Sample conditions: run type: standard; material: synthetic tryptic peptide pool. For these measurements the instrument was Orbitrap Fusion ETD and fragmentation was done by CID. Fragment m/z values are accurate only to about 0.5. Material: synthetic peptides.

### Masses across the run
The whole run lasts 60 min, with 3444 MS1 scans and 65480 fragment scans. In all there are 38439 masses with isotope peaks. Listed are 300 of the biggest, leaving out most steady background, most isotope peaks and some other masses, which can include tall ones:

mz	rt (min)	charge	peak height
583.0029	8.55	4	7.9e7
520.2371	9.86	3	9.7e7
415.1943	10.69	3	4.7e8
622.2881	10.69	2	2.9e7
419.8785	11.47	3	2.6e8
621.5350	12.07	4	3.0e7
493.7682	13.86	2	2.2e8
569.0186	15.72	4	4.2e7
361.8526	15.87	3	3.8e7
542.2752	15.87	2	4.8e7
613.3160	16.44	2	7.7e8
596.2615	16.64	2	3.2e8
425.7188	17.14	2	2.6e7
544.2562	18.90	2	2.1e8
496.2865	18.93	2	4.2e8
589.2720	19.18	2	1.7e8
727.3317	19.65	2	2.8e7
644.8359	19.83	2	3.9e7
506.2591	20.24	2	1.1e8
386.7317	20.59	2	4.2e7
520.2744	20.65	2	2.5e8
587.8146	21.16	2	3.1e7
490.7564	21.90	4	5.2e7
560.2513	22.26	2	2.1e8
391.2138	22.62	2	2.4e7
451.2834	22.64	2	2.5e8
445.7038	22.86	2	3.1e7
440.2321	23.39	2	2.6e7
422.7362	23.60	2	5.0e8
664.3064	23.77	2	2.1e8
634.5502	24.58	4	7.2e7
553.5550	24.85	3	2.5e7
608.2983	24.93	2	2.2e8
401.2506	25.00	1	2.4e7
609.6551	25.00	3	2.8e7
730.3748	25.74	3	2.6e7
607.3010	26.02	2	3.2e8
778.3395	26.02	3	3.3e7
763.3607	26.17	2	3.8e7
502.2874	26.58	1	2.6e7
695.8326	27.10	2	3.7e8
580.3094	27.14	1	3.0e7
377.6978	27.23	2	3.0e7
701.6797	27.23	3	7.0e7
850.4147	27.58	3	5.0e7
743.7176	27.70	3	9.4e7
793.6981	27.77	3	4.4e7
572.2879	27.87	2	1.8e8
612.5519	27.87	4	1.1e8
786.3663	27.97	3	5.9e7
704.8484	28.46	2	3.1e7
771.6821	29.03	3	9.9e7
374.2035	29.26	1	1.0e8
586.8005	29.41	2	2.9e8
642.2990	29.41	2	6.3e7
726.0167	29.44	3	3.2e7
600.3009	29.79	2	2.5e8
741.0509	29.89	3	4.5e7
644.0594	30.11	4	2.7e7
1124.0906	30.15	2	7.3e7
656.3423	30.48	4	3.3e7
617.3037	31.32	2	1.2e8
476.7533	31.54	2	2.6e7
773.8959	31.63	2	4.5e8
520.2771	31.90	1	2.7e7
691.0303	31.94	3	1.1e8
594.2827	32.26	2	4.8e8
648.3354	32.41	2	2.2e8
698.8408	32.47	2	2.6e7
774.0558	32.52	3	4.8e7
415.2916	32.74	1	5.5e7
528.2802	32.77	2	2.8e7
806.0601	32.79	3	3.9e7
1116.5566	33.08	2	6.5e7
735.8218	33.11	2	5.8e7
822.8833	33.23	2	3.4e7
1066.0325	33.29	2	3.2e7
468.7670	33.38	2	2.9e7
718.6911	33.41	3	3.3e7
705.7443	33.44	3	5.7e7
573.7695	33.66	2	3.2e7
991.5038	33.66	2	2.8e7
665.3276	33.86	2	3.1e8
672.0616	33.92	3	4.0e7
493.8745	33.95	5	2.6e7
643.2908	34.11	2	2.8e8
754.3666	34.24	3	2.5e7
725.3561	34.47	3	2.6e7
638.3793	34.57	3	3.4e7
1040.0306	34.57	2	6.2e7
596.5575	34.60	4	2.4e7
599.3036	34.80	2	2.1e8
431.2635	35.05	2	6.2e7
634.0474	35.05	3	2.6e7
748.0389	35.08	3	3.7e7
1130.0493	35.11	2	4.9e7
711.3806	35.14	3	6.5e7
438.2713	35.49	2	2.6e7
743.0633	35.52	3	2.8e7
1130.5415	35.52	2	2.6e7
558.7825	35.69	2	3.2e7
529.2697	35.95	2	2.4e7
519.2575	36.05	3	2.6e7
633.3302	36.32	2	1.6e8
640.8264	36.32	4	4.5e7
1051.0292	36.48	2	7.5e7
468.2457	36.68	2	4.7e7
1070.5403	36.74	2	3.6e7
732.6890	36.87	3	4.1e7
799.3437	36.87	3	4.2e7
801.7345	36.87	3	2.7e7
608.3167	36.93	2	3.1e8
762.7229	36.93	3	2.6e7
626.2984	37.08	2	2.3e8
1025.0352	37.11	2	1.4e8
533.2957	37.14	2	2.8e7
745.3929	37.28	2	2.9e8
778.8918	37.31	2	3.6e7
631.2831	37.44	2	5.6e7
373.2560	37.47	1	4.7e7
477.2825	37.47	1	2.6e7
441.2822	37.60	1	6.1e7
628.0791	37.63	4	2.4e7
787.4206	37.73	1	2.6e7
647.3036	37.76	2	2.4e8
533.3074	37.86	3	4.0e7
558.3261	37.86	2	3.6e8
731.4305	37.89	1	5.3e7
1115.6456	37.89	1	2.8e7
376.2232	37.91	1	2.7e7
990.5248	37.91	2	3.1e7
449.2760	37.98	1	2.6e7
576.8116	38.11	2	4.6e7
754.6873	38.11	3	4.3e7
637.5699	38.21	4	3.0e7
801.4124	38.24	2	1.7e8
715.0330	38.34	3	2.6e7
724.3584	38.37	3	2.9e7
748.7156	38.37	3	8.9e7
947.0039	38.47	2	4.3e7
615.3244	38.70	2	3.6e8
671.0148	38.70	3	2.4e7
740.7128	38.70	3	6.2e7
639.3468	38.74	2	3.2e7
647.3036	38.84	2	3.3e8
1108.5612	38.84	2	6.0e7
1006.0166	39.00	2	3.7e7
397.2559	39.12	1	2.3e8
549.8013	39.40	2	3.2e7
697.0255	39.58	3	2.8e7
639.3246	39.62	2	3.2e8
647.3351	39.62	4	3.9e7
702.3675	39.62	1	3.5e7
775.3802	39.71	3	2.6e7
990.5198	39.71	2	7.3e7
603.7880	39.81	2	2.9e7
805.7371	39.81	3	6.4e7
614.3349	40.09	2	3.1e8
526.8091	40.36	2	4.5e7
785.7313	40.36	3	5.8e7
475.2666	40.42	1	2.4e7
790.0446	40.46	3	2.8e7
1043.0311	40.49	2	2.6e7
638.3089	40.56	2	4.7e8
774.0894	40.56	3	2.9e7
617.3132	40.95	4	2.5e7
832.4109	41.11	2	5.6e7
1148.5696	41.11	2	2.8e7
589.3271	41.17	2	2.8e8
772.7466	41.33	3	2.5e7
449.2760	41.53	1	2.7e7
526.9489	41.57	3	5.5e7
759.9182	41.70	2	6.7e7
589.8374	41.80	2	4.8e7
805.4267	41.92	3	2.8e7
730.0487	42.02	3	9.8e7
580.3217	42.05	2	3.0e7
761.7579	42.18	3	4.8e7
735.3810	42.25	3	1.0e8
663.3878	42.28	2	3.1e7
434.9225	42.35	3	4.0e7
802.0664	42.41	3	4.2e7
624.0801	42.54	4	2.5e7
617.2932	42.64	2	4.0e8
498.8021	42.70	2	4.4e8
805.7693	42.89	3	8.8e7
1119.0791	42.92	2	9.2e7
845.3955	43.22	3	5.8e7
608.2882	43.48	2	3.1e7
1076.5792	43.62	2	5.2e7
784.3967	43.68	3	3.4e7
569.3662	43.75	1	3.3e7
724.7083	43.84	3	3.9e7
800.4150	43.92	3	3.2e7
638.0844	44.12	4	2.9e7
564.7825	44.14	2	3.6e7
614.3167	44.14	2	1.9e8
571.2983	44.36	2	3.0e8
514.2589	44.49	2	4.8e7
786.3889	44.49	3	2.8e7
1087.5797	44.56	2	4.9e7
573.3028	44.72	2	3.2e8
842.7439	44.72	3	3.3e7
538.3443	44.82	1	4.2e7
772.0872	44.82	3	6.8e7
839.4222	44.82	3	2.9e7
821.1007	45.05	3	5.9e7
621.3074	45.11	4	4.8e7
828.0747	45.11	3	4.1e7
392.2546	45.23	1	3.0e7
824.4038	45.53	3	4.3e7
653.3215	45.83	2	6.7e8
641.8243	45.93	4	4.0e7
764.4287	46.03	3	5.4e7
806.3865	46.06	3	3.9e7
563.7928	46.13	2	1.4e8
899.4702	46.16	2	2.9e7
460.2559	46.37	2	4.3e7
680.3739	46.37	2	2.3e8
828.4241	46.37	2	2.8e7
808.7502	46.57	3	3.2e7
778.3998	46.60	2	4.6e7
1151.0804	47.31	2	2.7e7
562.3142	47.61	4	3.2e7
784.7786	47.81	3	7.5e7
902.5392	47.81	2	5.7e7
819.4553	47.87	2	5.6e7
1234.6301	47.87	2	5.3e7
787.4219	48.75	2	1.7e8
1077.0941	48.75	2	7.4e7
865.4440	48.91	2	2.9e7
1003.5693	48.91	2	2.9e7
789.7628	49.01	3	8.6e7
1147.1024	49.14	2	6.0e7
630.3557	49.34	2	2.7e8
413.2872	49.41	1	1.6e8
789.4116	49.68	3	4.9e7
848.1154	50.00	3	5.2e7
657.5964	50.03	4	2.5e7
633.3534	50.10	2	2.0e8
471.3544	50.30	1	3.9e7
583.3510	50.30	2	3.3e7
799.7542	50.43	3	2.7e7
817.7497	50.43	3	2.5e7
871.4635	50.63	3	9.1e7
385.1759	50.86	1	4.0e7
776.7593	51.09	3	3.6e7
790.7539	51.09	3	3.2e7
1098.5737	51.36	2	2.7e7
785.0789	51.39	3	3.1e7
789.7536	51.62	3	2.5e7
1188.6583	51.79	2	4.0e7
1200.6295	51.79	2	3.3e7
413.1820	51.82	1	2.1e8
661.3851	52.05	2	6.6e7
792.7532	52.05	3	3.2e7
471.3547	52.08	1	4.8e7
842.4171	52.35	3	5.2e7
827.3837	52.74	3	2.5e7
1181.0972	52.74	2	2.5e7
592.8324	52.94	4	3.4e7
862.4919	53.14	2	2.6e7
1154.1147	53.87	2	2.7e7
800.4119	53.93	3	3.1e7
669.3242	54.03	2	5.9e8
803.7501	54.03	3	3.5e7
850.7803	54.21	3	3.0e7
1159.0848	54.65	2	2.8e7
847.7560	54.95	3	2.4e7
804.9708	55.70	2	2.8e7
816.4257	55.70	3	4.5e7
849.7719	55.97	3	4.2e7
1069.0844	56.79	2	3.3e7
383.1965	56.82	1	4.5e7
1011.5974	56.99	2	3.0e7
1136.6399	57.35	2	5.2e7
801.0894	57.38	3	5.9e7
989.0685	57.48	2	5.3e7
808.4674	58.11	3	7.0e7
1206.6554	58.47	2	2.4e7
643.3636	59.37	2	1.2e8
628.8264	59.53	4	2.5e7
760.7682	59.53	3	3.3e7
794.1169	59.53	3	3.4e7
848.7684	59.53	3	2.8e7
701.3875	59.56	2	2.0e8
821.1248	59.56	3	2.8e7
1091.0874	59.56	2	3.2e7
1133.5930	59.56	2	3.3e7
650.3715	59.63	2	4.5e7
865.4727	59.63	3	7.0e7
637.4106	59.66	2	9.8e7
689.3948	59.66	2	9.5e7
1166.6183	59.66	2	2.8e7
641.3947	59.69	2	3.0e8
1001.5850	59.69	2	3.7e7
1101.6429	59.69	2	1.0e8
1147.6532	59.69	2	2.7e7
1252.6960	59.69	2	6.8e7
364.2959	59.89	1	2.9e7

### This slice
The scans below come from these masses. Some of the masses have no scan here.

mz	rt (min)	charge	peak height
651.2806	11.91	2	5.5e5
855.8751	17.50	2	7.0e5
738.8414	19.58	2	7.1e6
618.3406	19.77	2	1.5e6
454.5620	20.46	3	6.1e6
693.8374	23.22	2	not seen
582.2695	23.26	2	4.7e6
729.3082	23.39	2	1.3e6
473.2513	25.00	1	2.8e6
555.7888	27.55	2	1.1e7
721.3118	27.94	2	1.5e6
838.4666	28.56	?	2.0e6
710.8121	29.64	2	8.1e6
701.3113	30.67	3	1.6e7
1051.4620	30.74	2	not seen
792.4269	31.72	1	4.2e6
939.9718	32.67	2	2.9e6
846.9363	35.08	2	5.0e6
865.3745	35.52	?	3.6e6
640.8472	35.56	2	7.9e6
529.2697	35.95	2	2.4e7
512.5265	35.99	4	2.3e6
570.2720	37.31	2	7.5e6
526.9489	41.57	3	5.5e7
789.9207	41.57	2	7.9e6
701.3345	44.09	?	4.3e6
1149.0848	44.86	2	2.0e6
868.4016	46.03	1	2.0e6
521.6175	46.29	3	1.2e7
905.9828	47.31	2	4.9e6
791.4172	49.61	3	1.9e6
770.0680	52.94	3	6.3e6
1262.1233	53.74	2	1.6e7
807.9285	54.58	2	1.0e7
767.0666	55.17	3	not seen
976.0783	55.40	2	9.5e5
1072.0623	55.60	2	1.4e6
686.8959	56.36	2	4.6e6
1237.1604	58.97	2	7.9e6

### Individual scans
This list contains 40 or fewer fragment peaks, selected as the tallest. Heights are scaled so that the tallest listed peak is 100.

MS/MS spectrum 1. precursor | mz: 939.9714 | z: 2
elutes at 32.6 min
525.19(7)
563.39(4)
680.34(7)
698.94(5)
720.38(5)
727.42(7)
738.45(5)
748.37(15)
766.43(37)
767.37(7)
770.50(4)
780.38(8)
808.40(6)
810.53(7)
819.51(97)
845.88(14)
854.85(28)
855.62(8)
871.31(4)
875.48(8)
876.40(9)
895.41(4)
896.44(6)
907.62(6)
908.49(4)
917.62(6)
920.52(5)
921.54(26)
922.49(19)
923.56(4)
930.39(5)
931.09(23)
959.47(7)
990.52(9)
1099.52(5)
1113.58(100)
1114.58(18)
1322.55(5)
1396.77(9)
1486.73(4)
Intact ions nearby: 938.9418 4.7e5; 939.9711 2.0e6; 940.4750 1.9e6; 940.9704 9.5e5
Call: AVAPSGPGEPGPPSDAVFAR (confident, 99%)
Annotation: 563.39 [y_5], 959.47 [y_9], 1113.58 [y_11], 1396.77 [y_14], 698.94 [y_14 2+], 727.42 [y_15 2+], 819.51 [y_17 2+], 854.85 [y_18 2+], 766.43 [b_9], 920.52 [b_11], 1114.58 [b_13], 1486.73 [b_17], 810.53 [y_17-H2O 2+], 845.88 [y_18-H2O 2+], 738.45 [a_9], 748.37 [b_9-H2O or y_7-NH3], 931.09 [prec-H2O 2+], 767.37 [b_9 iso1]

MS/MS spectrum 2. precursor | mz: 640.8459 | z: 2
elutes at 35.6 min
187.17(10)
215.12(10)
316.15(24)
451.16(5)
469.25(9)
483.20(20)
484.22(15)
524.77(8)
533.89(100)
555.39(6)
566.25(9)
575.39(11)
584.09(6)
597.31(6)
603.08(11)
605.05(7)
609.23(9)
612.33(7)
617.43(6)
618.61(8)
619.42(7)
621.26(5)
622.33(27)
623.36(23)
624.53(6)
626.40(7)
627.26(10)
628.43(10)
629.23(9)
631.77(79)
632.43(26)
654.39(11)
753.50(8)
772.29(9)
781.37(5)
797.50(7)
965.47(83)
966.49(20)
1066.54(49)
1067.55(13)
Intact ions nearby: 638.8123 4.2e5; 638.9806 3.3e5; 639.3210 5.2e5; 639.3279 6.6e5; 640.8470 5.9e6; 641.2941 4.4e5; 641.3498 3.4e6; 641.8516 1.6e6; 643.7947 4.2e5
Call: TITPDVGLHQSL (confident, 99%)
Annotation: 484.22 [y_4], 597.31 [y_5], 654.39 [y_6], 753.50 [y_7], 965.47 [y_9], 483.20 [y_9 2+], 1066.54 [y_10], 533.89 [y_10 2+], 215.12 [b_2], 316.15 [b_3], 627.26 [b_6], 797.50 [b_8], 575.39 [b_11 2+], 524.77 [y_10-H2O 2+], 609.23 [b_6-H2O], 187.17 [a_2], 631.77 [prec-H2O 2+], 966.49 [y_9 iso1], 1067.55 [y_10 iso1]

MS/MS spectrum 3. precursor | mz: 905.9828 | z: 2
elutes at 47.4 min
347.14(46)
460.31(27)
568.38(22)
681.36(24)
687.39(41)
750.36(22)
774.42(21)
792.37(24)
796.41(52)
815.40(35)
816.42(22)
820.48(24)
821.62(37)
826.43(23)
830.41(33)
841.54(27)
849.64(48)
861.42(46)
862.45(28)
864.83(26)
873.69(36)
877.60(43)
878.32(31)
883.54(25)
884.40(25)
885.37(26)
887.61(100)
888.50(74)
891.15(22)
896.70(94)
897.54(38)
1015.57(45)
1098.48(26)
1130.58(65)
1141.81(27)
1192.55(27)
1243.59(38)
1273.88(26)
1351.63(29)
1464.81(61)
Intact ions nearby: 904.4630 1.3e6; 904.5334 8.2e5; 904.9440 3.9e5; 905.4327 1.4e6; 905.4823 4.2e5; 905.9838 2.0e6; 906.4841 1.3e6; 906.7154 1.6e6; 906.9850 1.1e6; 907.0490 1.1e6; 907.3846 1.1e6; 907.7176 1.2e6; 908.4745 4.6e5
Call: PVLEELDLSQNLIGDR (probable, 90%)
Annotation: 347.14 [y_3], 460.31 [y_4], 687.39 [y_6], 815.40 [y_7], 1015.57 [y_9], 1130.58 [y_10], 1243.59 [y_11], 568.38 [b_5], 681.36 [b_6], 796.41 [b_7], 1351.63 [b_12], 1464.81 [b_13], 884.40 [y_8-H2O], 885.37 [y_8-NH3], 896.70 [prec-H2O 2+], 816.42 [y_7 iso1]

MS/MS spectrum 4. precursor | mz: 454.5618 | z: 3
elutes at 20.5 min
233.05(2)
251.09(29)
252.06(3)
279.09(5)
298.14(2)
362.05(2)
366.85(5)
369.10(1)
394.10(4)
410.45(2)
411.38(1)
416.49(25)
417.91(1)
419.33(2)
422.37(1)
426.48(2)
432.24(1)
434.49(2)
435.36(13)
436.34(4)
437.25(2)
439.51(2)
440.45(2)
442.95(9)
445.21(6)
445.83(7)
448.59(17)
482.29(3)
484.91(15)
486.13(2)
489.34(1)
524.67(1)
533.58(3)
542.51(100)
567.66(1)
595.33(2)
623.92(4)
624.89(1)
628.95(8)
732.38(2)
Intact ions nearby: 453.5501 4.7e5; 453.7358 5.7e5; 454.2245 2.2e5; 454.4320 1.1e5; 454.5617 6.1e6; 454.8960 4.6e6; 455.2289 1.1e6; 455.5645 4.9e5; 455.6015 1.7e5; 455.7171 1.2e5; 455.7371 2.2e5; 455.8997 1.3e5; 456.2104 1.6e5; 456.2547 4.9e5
Call: DYDVHHLHRGL (confident, 99%)
Annotation: 482.29 [y_4], 595.33 [y_5], 366.85 [y_6 2+], 435.36 [y_7 2+], 484.91 [y_8 2+], 542.51 [y_9 2+], 623.92 [y_10 2+], 416.49 [y_10 3+], 279.09 [b_2], 394.10 [b_3], 251.09 [a_2], 448.59 [prec-H2O 3+]

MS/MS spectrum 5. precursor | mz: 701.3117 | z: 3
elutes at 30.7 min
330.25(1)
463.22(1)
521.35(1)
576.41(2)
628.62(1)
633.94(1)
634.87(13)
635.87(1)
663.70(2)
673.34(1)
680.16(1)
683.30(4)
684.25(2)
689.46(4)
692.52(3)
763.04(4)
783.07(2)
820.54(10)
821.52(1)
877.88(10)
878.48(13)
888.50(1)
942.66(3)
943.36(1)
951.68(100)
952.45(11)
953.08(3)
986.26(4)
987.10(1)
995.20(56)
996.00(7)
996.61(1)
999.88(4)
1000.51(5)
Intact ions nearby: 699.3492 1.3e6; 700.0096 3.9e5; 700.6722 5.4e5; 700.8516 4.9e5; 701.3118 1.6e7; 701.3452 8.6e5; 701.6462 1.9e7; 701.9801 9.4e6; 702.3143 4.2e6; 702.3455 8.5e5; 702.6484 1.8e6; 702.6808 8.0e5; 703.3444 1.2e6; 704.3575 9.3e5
Call: ISFDDEEDEQNSGDVFKK (probable, 90%)
Annotation: 763.04 [y_13 2+], 820.54 [y_14 2+], 877.88 [y_15 2+], 951.68 [y_16 2+], 634.87 [y_16 3+], 995.20 [y_17 2+]

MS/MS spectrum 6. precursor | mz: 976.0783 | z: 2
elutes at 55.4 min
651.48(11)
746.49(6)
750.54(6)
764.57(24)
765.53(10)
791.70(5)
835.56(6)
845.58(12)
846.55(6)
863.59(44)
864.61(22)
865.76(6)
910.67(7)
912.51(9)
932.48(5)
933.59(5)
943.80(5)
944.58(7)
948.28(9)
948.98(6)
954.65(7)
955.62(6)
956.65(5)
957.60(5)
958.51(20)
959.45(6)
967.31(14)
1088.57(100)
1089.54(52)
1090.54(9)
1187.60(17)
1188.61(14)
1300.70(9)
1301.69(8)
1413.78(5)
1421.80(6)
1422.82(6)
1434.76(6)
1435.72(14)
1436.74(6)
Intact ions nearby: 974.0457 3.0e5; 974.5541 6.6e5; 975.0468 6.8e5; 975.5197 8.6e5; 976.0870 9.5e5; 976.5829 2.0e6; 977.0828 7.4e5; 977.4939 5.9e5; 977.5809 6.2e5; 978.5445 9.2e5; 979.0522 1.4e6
Call: no peptide assigned

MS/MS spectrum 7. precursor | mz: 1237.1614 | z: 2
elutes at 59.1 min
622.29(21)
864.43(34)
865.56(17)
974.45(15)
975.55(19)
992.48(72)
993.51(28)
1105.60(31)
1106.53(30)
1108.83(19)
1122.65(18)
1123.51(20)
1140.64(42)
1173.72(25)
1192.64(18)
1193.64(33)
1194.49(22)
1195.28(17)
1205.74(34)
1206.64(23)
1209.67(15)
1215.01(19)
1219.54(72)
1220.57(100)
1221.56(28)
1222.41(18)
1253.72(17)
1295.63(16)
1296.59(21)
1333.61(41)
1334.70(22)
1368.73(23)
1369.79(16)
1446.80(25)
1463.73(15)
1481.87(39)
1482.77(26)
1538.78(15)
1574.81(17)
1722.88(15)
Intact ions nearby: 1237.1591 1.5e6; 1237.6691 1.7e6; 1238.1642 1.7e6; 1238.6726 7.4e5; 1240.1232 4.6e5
Call: EVVDILTEQLLDIQLENYTPK (confident, 99%)
Annotation: 622.29 [y_5], 864.43 [y_7], 992.48 [y_8], 1105.60 [y_9], 1220.57 [y_10], 1333.61 [y_11], 1446.80 [y_12], 1574.81 [y_13], 1140.64 [b_10], 1253.72 [b_11], 1368.73 [b_12], 1481.87 [b_13], 1722.88 [b_15], 974.45 [y_8-H2O], 975.55 [y_8-NH3], 1122.65 [b_10-H2O], 1463.73 [b_13-H2O], 1123.51 [b_10-NH3 or y_19 2+], 865.56 [y_7 iso1], 993.51 [y_8 iso1], 1221.56 [y_10 iso1], 1334.70 [y_11 iso1], 1369.79 [b_12 iso1], 1482.77 [b_13 iso1]

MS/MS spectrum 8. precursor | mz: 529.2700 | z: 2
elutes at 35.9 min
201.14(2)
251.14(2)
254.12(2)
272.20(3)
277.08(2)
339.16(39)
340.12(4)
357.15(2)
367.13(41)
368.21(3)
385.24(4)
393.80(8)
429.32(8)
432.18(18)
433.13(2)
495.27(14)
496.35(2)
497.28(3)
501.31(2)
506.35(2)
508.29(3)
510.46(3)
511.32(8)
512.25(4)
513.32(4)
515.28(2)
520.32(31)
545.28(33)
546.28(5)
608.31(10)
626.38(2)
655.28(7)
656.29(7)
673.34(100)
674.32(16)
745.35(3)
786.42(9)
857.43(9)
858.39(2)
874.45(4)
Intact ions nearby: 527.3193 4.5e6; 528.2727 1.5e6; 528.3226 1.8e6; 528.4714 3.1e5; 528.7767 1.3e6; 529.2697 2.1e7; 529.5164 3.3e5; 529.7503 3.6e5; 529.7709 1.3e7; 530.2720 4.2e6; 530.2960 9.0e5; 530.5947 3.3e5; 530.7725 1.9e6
Call: EAAIQLHEF (confident, 99%)
Annotation: 432.18 [y_3], 545.28 [y_4], 673.34 [y_5], 786.42 [y_6], 393.80 [y_6 2+], 857.43 [y_7], 429.32 [y_7 2+], 201.14 [b_2], 272.20 [b_3], 385.24 [b_4], 513.32 [b_5], 626.38 [b_6], 655.28 [y_5-H2O], 656.29 [y_5-NH3], 254.12 [b_3-H2O], 367.13 [b_4-H2O], 495.27 [b_5-H2O], 608.31 [b_6-H2O], 745.35 [b_7-H2O], 874.45 [b_8-H2O], 520.32 [prec-H2O 2+], 433.13 [y_3 iso1], 546.28 [y_4 iso1], 674.32 [y_5 iso1], 858.39 [y_7 iso1]

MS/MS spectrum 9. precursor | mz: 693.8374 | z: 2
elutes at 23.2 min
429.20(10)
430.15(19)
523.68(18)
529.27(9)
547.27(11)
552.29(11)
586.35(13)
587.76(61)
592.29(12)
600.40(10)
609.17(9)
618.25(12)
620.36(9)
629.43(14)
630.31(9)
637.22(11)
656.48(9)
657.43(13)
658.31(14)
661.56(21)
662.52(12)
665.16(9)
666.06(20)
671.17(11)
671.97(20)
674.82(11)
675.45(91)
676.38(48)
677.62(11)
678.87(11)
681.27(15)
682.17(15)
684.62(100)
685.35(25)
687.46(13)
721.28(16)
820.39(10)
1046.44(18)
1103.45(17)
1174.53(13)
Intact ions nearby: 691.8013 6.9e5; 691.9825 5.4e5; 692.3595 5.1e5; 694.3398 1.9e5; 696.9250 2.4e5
Call: LVAGPEVEEQC[Carbamidomethyl]R (confident, 99%)
Annotation: 592.29 [y_4], 721.28 [y_5], 820.39 [y_6], 1046.44 [y_8], 523.68 [y_8 2+], 1103.45 [y_9], 552.29 [y_9 2+], 1174.53 [y_10], 587.76 [y_10 2+], 684.62 [prec-H2O 2+]

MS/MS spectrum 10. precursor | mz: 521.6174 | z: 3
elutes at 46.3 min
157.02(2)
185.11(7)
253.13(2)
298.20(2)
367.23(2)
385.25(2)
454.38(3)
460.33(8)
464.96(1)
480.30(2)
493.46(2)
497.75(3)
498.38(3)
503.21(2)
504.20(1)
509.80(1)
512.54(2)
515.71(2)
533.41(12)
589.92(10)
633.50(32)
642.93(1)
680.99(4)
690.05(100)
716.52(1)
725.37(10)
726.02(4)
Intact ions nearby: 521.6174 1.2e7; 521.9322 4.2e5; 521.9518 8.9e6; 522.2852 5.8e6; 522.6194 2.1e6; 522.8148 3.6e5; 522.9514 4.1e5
Call: LALSIASGLAHLHME (confident, 99%)
Annotation: 497.75 [y_9 2+], 533.41 [y_10 2+], 589.92 [y_11 2+], 633.50 [y_12 2+], 690.05 [y_13 2+], 460.33 [y_13 3+], 725.37 [y_14 2+], 185.11 [b_2], 298.20 [b_3], 385.25 [b_4], 498.38 [b_5], 680.99 [y_13-H2O 2+], 367.23 [b_4-H2O], 157.02 [a_2], 515.71 [prec-H2O 3+]

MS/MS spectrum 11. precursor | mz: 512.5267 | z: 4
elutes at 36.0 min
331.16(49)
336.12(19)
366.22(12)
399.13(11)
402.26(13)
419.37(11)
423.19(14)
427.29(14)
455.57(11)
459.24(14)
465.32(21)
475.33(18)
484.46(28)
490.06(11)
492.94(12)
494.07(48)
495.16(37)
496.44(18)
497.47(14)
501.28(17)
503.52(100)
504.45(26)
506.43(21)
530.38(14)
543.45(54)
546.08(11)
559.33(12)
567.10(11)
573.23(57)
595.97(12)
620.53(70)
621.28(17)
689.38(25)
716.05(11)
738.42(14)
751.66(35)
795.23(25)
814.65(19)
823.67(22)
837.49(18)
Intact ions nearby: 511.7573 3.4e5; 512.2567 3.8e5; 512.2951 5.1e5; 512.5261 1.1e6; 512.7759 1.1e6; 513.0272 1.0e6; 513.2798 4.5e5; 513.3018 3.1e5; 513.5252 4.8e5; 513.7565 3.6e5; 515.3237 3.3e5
Call: not identified

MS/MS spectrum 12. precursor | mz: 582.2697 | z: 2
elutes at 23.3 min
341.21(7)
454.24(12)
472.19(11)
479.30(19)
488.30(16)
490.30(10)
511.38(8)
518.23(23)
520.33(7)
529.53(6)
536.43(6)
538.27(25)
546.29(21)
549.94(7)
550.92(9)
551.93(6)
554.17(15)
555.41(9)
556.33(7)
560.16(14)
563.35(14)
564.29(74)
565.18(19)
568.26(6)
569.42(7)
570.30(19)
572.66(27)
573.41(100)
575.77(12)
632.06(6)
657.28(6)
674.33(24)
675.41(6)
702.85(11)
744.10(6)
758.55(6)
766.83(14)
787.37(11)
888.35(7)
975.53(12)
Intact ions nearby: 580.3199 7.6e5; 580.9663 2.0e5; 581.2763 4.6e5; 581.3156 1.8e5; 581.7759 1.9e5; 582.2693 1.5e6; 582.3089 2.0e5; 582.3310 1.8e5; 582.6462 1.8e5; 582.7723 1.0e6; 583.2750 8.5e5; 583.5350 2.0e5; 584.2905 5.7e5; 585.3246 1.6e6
Call: TSSTIQDQFH (confident, 99%)
Annotation: 546.29 [y_4], 674.33 [y_5], 787.37 [y_6], 888.35 [y_7], 975.53 [y_8], 488.30 [y_8 2+], 490.30 [b_5], 657.28 [y_5-NH3], 479.30 [y_8-H2O 2+], 472.19 [b_5-H2O], 573.41 [prec-H2O 2+], 675.41 [y_5 iso1]

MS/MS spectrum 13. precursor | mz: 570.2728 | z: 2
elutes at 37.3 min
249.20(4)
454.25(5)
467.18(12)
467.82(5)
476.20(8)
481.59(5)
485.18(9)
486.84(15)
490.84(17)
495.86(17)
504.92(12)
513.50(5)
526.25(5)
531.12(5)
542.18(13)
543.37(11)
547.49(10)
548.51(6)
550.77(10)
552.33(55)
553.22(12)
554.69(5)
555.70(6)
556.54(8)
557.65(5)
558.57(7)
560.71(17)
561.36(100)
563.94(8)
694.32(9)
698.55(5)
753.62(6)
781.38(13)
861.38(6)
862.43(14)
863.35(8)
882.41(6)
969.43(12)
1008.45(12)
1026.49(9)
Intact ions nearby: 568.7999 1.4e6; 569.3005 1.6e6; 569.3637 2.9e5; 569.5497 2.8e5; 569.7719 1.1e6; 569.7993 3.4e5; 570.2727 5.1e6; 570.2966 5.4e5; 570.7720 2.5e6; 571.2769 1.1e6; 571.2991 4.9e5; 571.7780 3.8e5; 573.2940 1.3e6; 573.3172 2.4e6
Call: LGSTSYHDFL (confident, 99%)
Annotation: 531.12 [y_4], 694.32 [y_5], 781.38 [y_6], 882.41 [y_7], 969.43 [y_8], 485.18 [y_8 2+], 1026.49 [y_9], 861.38 [b_8], 1008.45 [b_9], 476.20 [y_8-H2O 2+], 504.92 [b_9 2+ or y_9-H2O 2+], 561.36 [prec-H2O 2+]

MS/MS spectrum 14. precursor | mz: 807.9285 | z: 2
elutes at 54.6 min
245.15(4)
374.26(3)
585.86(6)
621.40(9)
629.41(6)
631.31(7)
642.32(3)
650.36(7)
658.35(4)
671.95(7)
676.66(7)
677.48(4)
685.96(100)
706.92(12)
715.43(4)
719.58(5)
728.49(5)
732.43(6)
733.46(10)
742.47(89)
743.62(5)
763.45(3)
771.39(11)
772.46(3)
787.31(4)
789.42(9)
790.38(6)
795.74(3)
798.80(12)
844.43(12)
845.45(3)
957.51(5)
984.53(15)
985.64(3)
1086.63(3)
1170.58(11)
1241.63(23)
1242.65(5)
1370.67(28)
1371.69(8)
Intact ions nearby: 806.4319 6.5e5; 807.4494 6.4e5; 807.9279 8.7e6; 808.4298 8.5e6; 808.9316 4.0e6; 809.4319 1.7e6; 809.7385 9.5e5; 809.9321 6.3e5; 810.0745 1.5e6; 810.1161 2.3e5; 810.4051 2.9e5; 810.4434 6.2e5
Call: AALSDAELGRWAELL (confident, 99%)
Annotation: 245.15 [y_2], 374.26 [y_3], 631.31 [y_5], 787.31 [y_6], 844.43 [y_7], 957.51 [y_8], 1086.63 [y_9], 658.35 [b_7], 771.39 [b_8], 984.53 [b_10], 1170.58 [b_11], 585.86 [b_11 2+], 1241.63 [b_12], 621.40 [b_12 2+], 1370.67 [b_13], 685.96 [b_13 2+], 742.47 [b_14 2+], 763.45 [y_14-H2O 2+], 733.46 [b_14-H2O 2+], 798.80 [prec-H2O 2+], 845.45 [y_7 iso1], 985.64 [b_10 iso1], 1242.65 [b_12 iso1], 1371.69 [b_13 iso1]

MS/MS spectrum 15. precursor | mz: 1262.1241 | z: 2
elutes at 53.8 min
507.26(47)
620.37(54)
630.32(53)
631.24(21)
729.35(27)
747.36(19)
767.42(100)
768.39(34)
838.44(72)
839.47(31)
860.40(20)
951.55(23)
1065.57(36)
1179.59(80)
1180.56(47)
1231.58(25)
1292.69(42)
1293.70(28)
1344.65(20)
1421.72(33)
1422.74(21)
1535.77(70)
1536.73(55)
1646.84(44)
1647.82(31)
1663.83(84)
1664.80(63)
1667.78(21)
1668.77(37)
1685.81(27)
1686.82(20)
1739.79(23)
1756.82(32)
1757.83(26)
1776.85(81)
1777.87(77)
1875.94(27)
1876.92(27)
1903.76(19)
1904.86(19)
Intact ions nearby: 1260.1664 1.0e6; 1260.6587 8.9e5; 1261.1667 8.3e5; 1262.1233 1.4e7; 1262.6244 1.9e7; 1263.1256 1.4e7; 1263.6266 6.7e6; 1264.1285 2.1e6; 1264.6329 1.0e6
Call: EEQNFVIQNEINNLAFLTGDSK (confident, 99%)
Annotation: 507.26 [y_5], 620.37 [y_6], 767.42 [y_7], 838.44 [y_8], 951.55 [y_9], 1065.57 [y_10], 1179.59 [y_11], 1292.69 [y_12], 1421.72 [y_13], 1535.77 [y_14], 1663.83 [y_15], 1776.85 [y_16], 1875.94 [y_17], 747.36 [b_6], 860.40 [b_7], 1231.58 [b_10], 1344.65 [b_11], 1685.81 [b_14], 1756.82 [b_15], 1903.76 [b_16], 1646.84 [y_15-NH3], 630.32 [b_5-H2O], 729.35 [b_6-H2O], 1667.78 [b_14-H2O], 1668.77 [b_14-NH3], 1739.79 [b_15-NH3], 768.39 [y_7 iso1], 839.47 [y_8 iso1], 1180.56 [y_11 iso1], 1293.70 [y_12 iso1], 1422.74 [y_13 iso1], 1536.73 [y_14 iso1], 1647.82 [y_15-NH3 iso1], 1664.80 [y_15 iso1], 1686.82 [b_14 iso1], 1757.83 [b_15 iso1], 1777.87 [y_16 iso1], 1876.92 [y_17 iso1], 1904.86 [b_16 iso1]

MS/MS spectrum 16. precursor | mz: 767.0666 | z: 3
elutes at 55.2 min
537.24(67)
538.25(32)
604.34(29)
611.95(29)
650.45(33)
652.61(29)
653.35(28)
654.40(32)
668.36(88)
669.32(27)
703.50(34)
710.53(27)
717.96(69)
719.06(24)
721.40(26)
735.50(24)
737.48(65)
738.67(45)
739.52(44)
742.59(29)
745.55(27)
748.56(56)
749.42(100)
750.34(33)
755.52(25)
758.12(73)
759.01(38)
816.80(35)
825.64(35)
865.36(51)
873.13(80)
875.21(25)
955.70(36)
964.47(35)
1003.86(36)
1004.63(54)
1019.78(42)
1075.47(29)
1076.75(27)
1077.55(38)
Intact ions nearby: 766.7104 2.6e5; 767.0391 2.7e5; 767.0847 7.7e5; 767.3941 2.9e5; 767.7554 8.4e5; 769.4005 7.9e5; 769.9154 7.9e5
Call: no peptide assigned

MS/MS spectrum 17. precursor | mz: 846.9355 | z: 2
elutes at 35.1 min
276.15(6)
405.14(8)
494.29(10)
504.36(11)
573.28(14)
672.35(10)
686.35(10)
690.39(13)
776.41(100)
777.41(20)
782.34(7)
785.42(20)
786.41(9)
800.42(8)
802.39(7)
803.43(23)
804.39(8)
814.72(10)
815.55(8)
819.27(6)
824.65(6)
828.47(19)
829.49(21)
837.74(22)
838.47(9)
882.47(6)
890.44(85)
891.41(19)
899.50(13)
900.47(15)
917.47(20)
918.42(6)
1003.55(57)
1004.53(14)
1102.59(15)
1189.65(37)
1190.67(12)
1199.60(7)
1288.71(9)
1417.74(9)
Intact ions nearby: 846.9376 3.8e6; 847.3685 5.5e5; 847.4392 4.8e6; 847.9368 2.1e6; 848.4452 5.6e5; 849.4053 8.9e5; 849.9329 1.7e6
Call: FQEVSVLNPGQSM[Oxidation]IK (confident, 99%)
Annotation: 494.29 [y_4], 776.41 [y_7], 890.44 [y_8], 1003.55 [y_9], 1102.59 [y_10], 1189.65 [y_11], 1288.71 [y_12], 1417.74 [y_13], 276.15 [b_2], 405.14 [b_3], 504.36 [b_4], 690.39 [b_6], 803.43 [b_7], 917.47 [b_8], 1199.60 [b_11], 573.28 [b_5-H2O], 672.35 [b_6-H2O], 785.42 [b_7-H2O], 899.50 [b_8-H2O], 900.47 [b_8-NH3], 837.74 [prec-H2O 2+], 777.41 [y_7 iso1], 804.39 [b_7 iso1], 891.41 [y_8 iso1], 918.42 [b_8 iso1], 1004.53 [y_9 iso1], 1190.67 [y_11 iso1]

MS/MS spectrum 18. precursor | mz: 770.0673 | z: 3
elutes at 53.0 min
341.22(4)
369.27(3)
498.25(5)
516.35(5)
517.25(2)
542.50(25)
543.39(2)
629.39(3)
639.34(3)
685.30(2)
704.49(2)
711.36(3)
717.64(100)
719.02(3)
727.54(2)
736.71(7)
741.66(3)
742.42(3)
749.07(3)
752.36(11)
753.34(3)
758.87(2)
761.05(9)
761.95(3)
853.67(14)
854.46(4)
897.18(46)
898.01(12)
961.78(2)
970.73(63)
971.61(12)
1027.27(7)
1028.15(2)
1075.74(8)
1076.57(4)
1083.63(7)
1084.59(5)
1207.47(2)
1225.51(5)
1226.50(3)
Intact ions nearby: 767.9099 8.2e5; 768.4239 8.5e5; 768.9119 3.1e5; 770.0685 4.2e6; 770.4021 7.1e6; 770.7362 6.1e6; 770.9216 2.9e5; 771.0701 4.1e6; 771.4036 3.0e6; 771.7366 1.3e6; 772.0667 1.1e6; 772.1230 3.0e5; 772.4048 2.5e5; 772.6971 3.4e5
Call: GPTIFSPFC[Carbamidomethyl]SMPPLFPTVGKK (probable, 90%)
Annotation: 629.39 [y_6], 1083.63 [y_10], 542.50 [y_10 2+], 853.67 [y_15 2+], 897.18 [y_16 2+], 970.73 [y_17 2+], 1027.27 [y_18 2+], 369.27 [b_4], 516.35 [b_5], 1225.51 [b_11], 498.25 [b_5-H2O], 341.22 [a_4], 517.25 [b_5 iso1], 1084.59 [y_10 iso1], 1226.50 [b_11 iso1]

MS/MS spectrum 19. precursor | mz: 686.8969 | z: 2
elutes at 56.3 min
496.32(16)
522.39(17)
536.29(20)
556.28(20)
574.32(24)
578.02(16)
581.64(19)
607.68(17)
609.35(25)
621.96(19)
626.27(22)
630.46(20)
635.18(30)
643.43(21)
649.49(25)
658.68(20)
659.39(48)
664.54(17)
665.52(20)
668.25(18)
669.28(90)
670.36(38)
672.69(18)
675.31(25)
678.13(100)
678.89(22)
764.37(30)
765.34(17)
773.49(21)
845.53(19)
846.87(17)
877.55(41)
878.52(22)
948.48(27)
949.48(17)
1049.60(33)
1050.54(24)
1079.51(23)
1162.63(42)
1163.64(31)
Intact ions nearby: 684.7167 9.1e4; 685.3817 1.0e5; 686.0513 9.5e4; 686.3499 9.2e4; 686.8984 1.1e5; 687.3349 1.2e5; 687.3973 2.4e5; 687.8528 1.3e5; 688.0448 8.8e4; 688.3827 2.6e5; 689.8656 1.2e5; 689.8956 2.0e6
Call: PILTALDIFVDR (confident, 99%)
Annotation: 536.29 [y_4], 649.49 [y_5], 764.37 [y_6], 877.55 [y_7], 948.48 [y_8], 1049.60 [y_9], 1162.63 [y_10], 496.32 [b_5], 609.35 [b_6], 678.13 [prec-H2O 2+], 765.34 [y_6 iso1], 878.52 [y_7 iso1], 949.48 [y_8 iso1], 1050.54 [y_9 iso1], 1163.64 [y_10 iso1]

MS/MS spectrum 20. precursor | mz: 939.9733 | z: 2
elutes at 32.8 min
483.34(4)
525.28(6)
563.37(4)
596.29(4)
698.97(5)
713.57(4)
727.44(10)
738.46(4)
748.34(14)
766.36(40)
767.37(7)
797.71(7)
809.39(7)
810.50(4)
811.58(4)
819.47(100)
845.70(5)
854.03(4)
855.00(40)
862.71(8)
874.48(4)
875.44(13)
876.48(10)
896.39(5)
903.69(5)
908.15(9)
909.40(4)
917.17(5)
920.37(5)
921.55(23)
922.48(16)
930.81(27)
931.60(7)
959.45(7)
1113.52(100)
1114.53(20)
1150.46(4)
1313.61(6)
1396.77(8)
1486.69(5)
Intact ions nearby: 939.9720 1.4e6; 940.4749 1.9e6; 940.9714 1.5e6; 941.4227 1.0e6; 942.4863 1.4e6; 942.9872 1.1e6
Same precursor as scan 1 and at about the same time. Shared peaks include scan 1's y_5, y_9, y_11, y_14, y_14 2+, y_15 2+, y_17 2+ and y_18 2+.
Call: AVAPSGPGEPGPPSDAVFAR (confident, 99%)
Annotation: 563.37 [y_5], 959.45 [y_9], 1113.52 [y_11], 1396.77 [y_14], 698.97 [y_14 2+], 727.44 [y_15 2+], 819.47 [y_17 2+], 855.00 [y_18 2+], 483.34 [b_6], 766.36 [b_9], 920.37 [b_11], 1486.69 [b_17], 738.46 [a_9], 748.34 [b_9-H2O or y_7-NH3], 930.81 [prec-H2O 2+], 767.37 [b_9 iso1]

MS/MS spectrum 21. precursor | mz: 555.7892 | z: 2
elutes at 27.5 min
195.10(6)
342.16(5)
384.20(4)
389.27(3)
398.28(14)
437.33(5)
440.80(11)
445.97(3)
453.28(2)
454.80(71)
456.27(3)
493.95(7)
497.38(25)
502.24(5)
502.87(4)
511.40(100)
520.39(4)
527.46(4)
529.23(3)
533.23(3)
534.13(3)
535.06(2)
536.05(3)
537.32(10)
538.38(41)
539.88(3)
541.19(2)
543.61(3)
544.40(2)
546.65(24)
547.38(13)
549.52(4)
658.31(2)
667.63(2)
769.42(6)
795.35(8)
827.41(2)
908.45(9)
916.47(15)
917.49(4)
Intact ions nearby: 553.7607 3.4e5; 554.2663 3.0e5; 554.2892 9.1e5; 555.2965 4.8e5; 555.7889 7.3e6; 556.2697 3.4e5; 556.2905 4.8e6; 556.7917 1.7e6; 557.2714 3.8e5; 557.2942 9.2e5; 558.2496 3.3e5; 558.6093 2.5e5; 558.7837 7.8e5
Call: GHFNTTHLLA (confident, 99%)
Annotation: 453.28 [y_4], 769.42 [y_7], 916.47 [y_8], 527.46 [y_9 2+], 195.10 [b_2], 342.16 [b_3], 456.27 [b_4], 658.31 [b_6], 795.35 [b_7], 398.28 [b_7 2+], 908.45 [b_8], 454.80 [b_8 2+], 511.40 [b_9 2+], 529.23 [a_5], 546.65 [prec-H2O 2+], 917.49 [y_8 iso1]

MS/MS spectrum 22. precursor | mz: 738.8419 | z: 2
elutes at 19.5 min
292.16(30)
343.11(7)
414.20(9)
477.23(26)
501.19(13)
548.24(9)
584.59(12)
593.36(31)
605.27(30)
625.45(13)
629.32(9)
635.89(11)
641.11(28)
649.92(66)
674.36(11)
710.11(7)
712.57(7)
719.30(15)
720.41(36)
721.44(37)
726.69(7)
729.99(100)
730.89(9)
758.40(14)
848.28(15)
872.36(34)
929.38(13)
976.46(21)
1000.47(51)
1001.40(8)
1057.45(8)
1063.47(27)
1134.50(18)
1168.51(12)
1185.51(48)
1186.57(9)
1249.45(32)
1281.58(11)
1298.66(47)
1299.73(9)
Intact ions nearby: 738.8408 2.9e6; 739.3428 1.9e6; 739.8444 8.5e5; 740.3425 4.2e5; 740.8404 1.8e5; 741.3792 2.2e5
Call: NLDASKENGAGQIC[Carbamidomethyl] (confident, 99%)
Annotation: 292.16 [y_2], 477.23 [y_4], 548.24 [y_5], 605.27 [y_6], 719.30 [y_7], 848.28 [y_8], 976.46 [y_9], 1063.47 [y_10], 1134.50 [y_11], 1249.45 [y_12], 625.45 [y_12 2+], 343.11 [b_3], 414.20 [b_4], 501.19 [b_5], 629.32 [b_6], 758.40 [b_7], 872.36 [b_8], 929.38 [b_9], 1000.47 [b_10], 1057.45 [b_11], 1185.51 [b_12], 593.36 [b_12 2+], 1298.66 [b_13], 649.92 [b_13 2+], 1168.51 [b_12-NH3], 1281.58 [b_13-NH3], 729.99 [prec-H2O 2+], 1001.40 [b_10 iso1], 1186.57 [b_12 iso1], 1299.73 [b_13 iso1]

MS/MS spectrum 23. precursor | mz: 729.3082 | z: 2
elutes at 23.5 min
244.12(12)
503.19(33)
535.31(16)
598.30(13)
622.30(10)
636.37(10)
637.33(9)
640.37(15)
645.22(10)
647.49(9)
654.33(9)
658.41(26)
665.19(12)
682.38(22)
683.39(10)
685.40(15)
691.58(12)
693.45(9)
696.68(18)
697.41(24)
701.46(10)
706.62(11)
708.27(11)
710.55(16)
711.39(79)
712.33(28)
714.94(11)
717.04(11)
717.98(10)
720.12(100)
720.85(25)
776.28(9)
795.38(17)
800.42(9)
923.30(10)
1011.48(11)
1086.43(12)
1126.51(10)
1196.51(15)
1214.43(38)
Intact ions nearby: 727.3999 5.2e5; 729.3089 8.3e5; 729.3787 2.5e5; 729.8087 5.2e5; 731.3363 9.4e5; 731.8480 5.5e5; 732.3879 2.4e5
Call: DSEDSELM[Oxidation]YQPK (confident, 99%)
Annotation: 244.12 [y_2], 535.31 [y_4], 682.38 [y_5], 795.38 [y_6], 1011.48 [y_8], 1126.51 [y_9], 776.28 [b_7], 923.30 [b_8], 1086.43 [b_9], 1214.43 [b_10], 645.22 [b_6-H2O], 1196.51 [b_10-H2O], 720.12 [prec-H2O 2+], 683.39 [y_5 iso1]

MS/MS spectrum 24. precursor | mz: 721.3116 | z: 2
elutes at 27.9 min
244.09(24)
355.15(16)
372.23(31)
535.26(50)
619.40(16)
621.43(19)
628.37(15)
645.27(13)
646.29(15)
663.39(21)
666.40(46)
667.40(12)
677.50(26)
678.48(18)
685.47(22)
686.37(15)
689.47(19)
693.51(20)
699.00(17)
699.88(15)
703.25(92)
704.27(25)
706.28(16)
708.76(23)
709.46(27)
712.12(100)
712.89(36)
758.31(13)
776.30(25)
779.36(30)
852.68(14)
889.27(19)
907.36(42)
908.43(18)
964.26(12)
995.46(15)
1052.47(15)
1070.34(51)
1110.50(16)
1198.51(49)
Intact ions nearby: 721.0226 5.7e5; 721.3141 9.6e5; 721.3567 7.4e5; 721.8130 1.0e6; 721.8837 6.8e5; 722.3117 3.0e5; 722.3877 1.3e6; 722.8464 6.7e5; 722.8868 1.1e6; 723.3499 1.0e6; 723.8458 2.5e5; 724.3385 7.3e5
Relative to scan 23, this peptide measures about 15.99 Da lighter. The peaks in common include scan 23's b_7, y_2 and y_4. Moved by the same mass: scan 23's b_8 to 907.36, b_9 to 1070.34, b_10 to 1198.51, y_5 to 666.40, y_6 to 779.36.
Call: DSEDSELMYQPK (confident, 99%)
Annotation: 244.09 [y_2], 372.23 [y_3], 535.26 [y_4], 666.40 [y_5], 779.36 [y_6], 908.43 [y_7], 995.46 [y_8], 1110.50 [y_9], 776.30 [b_7], 907.36 [b_8], 1070.34 [b_9], 1198.51 [b_10], 355.15 [y_3-NH3], 645.27 [b_6-H2O], 758.31 [b_7-H2O], 889.27 [b_8-H2O], 1052.47 [b_9-H2O], 712.12 [prec-H2O 2+], 667.40 [y_5 iso1]

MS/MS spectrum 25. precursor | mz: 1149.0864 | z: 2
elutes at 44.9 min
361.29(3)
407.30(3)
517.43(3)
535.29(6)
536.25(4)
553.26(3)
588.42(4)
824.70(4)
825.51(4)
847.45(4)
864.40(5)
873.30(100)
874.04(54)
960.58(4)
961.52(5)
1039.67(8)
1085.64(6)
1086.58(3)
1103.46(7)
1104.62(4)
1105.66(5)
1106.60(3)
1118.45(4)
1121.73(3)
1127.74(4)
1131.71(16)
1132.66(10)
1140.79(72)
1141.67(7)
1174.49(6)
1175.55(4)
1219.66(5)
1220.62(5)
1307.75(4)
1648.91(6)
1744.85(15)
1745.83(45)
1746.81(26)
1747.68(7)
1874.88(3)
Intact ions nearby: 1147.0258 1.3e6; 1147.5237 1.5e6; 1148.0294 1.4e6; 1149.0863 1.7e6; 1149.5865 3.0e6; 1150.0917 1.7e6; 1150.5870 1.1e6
Call: QPVVEPPPFSGSDLC[Carbamidomethyl]VAGVSVR (probable, 90%)
Annotation: 361.29 [y_3], 517.43 [y_5], 588.42 [y_6], 847.45 [y_8], 960.58 [y_9], 1219.66 [y_12], 824.70 [y_16 2+], 1744.85 [y_17], 873.30 [y_17 2+], 553.26 [b_5], 407.30 [b_4-NH3], 535.29 [b_5-H2O], 1118.45 [b_11-NH3]

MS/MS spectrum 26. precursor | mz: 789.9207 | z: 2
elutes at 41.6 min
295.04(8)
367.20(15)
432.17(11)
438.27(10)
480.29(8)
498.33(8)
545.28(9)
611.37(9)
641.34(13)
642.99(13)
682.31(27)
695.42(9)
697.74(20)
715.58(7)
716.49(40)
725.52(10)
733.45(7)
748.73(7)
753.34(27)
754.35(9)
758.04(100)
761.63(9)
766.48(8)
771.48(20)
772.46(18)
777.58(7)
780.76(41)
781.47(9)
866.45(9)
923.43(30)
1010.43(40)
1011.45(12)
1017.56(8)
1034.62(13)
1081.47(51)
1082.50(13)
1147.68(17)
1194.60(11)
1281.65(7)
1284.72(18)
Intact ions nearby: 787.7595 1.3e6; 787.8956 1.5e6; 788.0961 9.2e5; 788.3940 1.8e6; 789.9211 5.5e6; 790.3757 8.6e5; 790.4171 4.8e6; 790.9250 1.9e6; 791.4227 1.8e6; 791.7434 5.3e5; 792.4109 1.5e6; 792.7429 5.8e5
Compared with scan 10, the neutral mass is about 16.00 Da heavier. The peaks in common include scan 10's b_5. Moved by the same mass, divided by the ion's charge: that scan's y_12 2+ to 641.34, y_14 2+ to 733.45.
Call: LALSIASGLAHLHM[Oxidation]E (confident, 99%)
Annotation: 295.04 [y_2], 432.17 [y_3], 545.28 [y_4], 682.31 [y_5], 753.34 [y_6], 866.45 [y_7], 923.43 [y_8], 1010.43 [y_9], 1081.47 [y_10], 1194.60 [y_11], 1281.65 [y_12], 641.34 [y_12 2+], 733.45 [y_14 2+], 498.33 [b_5], 1034.62 [b_11], 1147.68 [b_12], 1284.72 [b_13], 642.99 [b_13 2+], 716.49 [b_14 2+], 367.20 [b_4-H2O], 480.29 [b_5-H2O], 695.42 [b_8-H2O], 1017.56 [b_11-NH3], 780.76 [prec-H2O 2+], 754.35 [y_6 iso1], 1011.45 [y_9 iso1], 1082.50 [y_10 iso1]

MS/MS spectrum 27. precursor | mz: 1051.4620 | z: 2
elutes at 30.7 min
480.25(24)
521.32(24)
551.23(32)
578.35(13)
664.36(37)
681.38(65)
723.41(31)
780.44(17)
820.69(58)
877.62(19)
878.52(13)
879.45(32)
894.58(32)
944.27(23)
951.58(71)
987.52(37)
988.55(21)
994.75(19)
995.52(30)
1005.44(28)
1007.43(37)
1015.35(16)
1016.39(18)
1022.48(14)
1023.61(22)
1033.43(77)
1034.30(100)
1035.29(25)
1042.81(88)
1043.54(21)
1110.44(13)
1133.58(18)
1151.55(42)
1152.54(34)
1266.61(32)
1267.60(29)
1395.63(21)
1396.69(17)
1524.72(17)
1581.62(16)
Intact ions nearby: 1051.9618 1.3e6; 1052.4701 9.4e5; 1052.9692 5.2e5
Call: ISFDDEEDEQNSGDVFKK (confident, 99%)
Annotation: 521.32 [y_4], 780.44 [y_7], 894.58 [y_8], 1022.48 [y_9], 1151.55 [y_10], 1266.61 [y_11], 1395.63 [y_12], 1524.72 [y_13], 820.69 [y_14 2+], 951.58 [y_16 2+], 578.35 [b_5], 1581.62 [b_14], 1005.44 [y_9-NH3], 1133.58 [y_10-H2O], 1042.81 [prec-H2O 2+], 1152.54 [y_10 iso1], 1267.60 [y_11 iso1], 1396.69 [y_12 iso1]

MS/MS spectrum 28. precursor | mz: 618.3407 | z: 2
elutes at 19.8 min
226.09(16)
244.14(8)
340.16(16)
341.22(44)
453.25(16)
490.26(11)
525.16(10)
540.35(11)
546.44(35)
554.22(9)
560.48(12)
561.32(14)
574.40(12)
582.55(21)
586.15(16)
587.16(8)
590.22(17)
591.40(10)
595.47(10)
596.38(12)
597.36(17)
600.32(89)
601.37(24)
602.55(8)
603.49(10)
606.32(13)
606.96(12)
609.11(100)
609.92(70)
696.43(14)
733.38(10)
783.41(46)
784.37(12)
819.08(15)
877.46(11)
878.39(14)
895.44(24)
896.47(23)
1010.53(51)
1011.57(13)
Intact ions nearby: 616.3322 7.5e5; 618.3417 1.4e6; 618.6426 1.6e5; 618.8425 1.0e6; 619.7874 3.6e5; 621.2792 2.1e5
Call: PQNLSVQQPPK (confident, 99%)
Annotation: 244.14 [y_2], 341.22 [y_3], 597.36 [y_5], 696.43 [y_6], 783.41 [y_7], 896.47 [y_8], 1010.53 [y_9], 226.09 [b_2], 340.16 [b_3], 453.25 [b_4], 540.35 [b_5], 895.44 [b_8], 877.46 [b_8-H2O], 878.39 [b_8-NH3], 609.11 [prec-H2O 2+], 784.37 [y_7 iso1], 1011.57 [y_9 iso1]

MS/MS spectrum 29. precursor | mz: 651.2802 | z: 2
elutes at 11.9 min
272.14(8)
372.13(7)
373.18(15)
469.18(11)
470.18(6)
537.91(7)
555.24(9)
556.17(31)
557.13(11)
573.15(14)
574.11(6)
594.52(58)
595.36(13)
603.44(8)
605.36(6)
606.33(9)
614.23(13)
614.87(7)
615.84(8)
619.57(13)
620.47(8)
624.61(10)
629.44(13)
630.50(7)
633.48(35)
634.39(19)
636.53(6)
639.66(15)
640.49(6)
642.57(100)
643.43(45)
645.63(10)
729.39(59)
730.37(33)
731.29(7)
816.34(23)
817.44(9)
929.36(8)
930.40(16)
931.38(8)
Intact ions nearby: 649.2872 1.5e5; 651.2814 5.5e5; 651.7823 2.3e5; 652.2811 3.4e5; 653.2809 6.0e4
Call: GGPC[Carbamidomethyl]NSPGSDTPR (confident, 99%)
Annotation: 272.14 [y_2], 373.18 [y_3], 729.39 [y_7], 816.34 [y_8], 930.40 [y_9], 594.52 [y_11 2+], 372.13 [b_4], 573.15 [b_6], 929.36 [b_10], 469.18 [b_5-NH3], 555.24 [b_6-H2O], 556.17 [b_6-NH3], 642.57 [prec-H2O 2+], 557.13 [b_6-NH3 iso1], 574.11 [b_6 iso1], 730.37 [y_7 iso1], 817.44 [y_8 iso1], 931.38 [y_9 iso1]

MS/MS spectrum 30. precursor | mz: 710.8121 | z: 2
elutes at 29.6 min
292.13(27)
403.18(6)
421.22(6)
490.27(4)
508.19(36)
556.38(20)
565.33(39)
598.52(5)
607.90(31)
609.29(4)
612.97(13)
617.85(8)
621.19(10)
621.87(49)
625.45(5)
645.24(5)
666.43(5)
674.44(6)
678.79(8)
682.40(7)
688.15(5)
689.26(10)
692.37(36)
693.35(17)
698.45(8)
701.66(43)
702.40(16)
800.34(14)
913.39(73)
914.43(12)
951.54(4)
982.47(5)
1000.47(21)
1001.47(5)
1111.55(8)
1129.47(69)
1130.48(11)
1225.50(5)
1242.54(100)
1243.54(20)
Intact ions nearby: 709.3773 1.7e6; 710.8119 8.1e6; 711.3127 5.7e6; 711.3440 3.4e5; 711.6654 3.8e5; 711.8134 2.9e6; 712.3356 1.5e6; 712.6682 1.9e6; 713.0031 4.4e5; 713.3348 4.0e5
Call: ADFSHNQISEIC[Carbamidomethyl] (confident, 99%)
Annotation: 292.13 [y_2], 508.19 [y_4], 621.19 [y_5], 617.85 [y_10 2+], 800.34 [b_7], 913.39 [b_8], 1129.47 [b_10], 565.33 [b_10 2+], 1242.54 [b_11], 621.87 [b_11 2+], 490.27 [y_4-H2O], 666.43 [y_11-H2O 2+], 1111.55 [b_10-H2O], 556.38 [b_10-H2O 2+], 1225.50 [b_11-NH3], 1000.47 [y_8 or b_9], 701.66 [prec-H2O 2+], 914.43 [b_8 iso1], 1130.48 [b_10 iso1], 1243.54 [b_11 iso1]

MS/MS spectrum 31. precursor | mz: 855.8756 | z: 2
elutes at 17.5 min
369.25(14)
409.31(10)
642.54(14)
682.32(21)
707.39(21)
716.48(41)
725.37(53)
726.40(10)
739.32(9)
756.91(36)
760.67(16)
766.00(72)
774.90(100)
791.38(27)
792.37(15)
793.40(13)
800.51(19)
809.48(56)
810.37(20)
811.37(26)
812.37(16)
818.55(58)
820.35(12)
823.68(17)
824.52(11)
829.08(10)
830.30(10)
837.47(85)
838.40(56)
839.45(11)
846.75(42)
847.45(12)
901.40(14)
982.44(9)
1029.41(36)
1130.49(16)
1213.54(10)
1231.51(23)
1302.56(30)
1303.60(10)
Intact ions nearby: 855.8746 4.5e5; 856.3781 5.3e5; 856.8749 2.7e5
Call: ASASGHMSTAQTTAM[Oxidation]VSG (confident, 99%)
Annotation: 409.31 [y_4], 682.32 [y_7], 810.37 [y_8], 982.44 [y_10], 820.35 [y_17 2+], 830.30 [b_9], 901.40 [b_10], 1029.41 [b_11], 1130.49 [b_12], 1231.51 [b_13], 1302.56 [b_14], 725.37 [b_15 2+], 774.90 [b_16 2+], 818.55 [b_17 2+], 811.37 [y_17-H2O 2+], 1213.54 [b_13-H2O], 846.75 [prec-H2O 2+], 1303.60 [b_14 iso1]

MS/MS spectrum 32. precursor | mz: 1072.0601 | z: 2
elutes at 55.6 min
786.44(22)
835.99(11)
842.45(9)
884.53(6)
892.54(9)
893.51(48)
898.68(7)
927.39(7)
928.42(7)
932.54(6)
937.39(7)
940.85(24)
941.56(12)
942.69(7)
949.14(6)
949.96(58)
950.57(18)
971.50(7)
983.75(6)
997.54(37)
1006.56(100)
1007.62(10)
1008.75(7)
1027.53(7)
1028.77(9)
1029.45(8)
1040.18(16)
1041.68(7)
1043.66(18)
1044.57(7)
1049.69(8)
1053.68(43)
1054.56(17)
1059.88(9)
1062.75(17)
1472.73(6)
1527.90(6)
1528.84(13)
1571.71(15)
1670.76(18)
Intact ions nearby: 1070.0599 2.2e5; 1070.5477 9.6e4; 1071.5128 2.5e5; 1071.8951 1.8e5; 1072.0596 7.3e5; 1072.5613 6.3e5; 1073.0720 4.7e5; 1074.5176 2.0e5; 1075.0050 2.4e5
Call: DTPLSLAC[Carbamidomethyl]SGGRQEVVDLLL (probable, 90%)
Annotation: 928.42 [y_8], 1472.73 [b_14], 1571.71 [b_15], 786.44 [b_15 2+], 1670.76 [b_16], 835.99 [b_16 2+], 893.51 [b_17 2+], 949.96 [b_18 2+], 1006.56 [b_19 2+], 927.39 [b_9-H2O], 997.54 [b_19-H2O 2+]

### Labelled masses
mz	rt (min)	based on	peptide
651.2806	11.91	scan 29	GGPC[Carbamidomethyl]NSPGSDTPR
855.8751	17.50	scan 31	ASASGHMSTAQTTAM[Oxidation]VSG
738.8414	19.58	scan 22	NLDASKENGAGQIC[Carbamidomethyl]
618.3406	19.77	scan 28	PQNLSVQQPPK
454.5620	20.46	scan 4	DYDVHHLHRGL
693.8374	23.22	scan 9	LVAGPEVEEQC[Carbamidomethyl]R
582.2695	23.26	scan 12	TSSTIQDQFH
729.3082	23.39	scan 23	DSEDSELM[Oxidation]YQPK
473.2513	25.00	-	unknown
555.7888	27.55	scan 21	GHFNTTHLLA
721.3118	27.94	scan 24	DSEDSELMYQPK
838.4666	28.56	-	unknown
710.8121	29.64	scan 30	ADFSHNQISEIC[Carbamidomethyl]
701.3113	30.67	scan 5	ISFDDEEDEQNSGDVFKK
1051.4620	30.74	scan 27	ISFDDEEDEQNSGDVFKK
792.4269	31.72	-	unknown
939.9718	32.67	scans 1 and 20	AVAPSGPGEPGPPSDAVFAR
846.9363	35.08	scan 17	FQEVSVLNPGQSM[Oxidation]IK
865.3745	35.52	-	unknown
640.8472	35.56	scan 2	TITPDVGLHQSL
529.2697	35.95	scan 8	EAAIQLHEF
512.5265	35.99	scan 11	unknown
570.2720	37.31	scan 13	LGSTSYHDFL
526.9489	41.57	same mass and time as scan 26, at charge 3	LALSIASGLAHLHM[Oxidation]E
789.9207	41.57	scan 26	LALSIASGLAHLHM[Oxidation]E
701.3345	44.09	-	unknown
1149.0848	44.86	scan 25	QPVVEPPPFSGSDLC[Carbamidomethyl]VAGVSVR
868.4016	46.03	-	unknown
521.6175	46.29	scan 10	LALSIASGLAHLHME
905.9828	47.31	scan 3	PVLEELDLSQNLIGDR
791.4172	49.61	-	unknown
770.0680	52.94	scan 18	GPTIFSPFC[Carbamidomethyl]SMPPLFPTVGKK
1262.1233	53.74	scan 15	EEQNFVIQNEINNLAFLTGDSK
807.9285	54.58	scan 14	AALSDAELGRWAELL
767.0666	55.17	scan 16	unknown
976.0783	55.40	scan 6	unknown
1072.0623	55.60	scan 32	DTPLSLAC[Carbamidomethyl]SGGRQEVVDLLL
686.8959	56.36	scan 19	PILTALDIFVDR
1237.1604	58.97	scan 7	EVVDILTEQLLDIQLENYTPK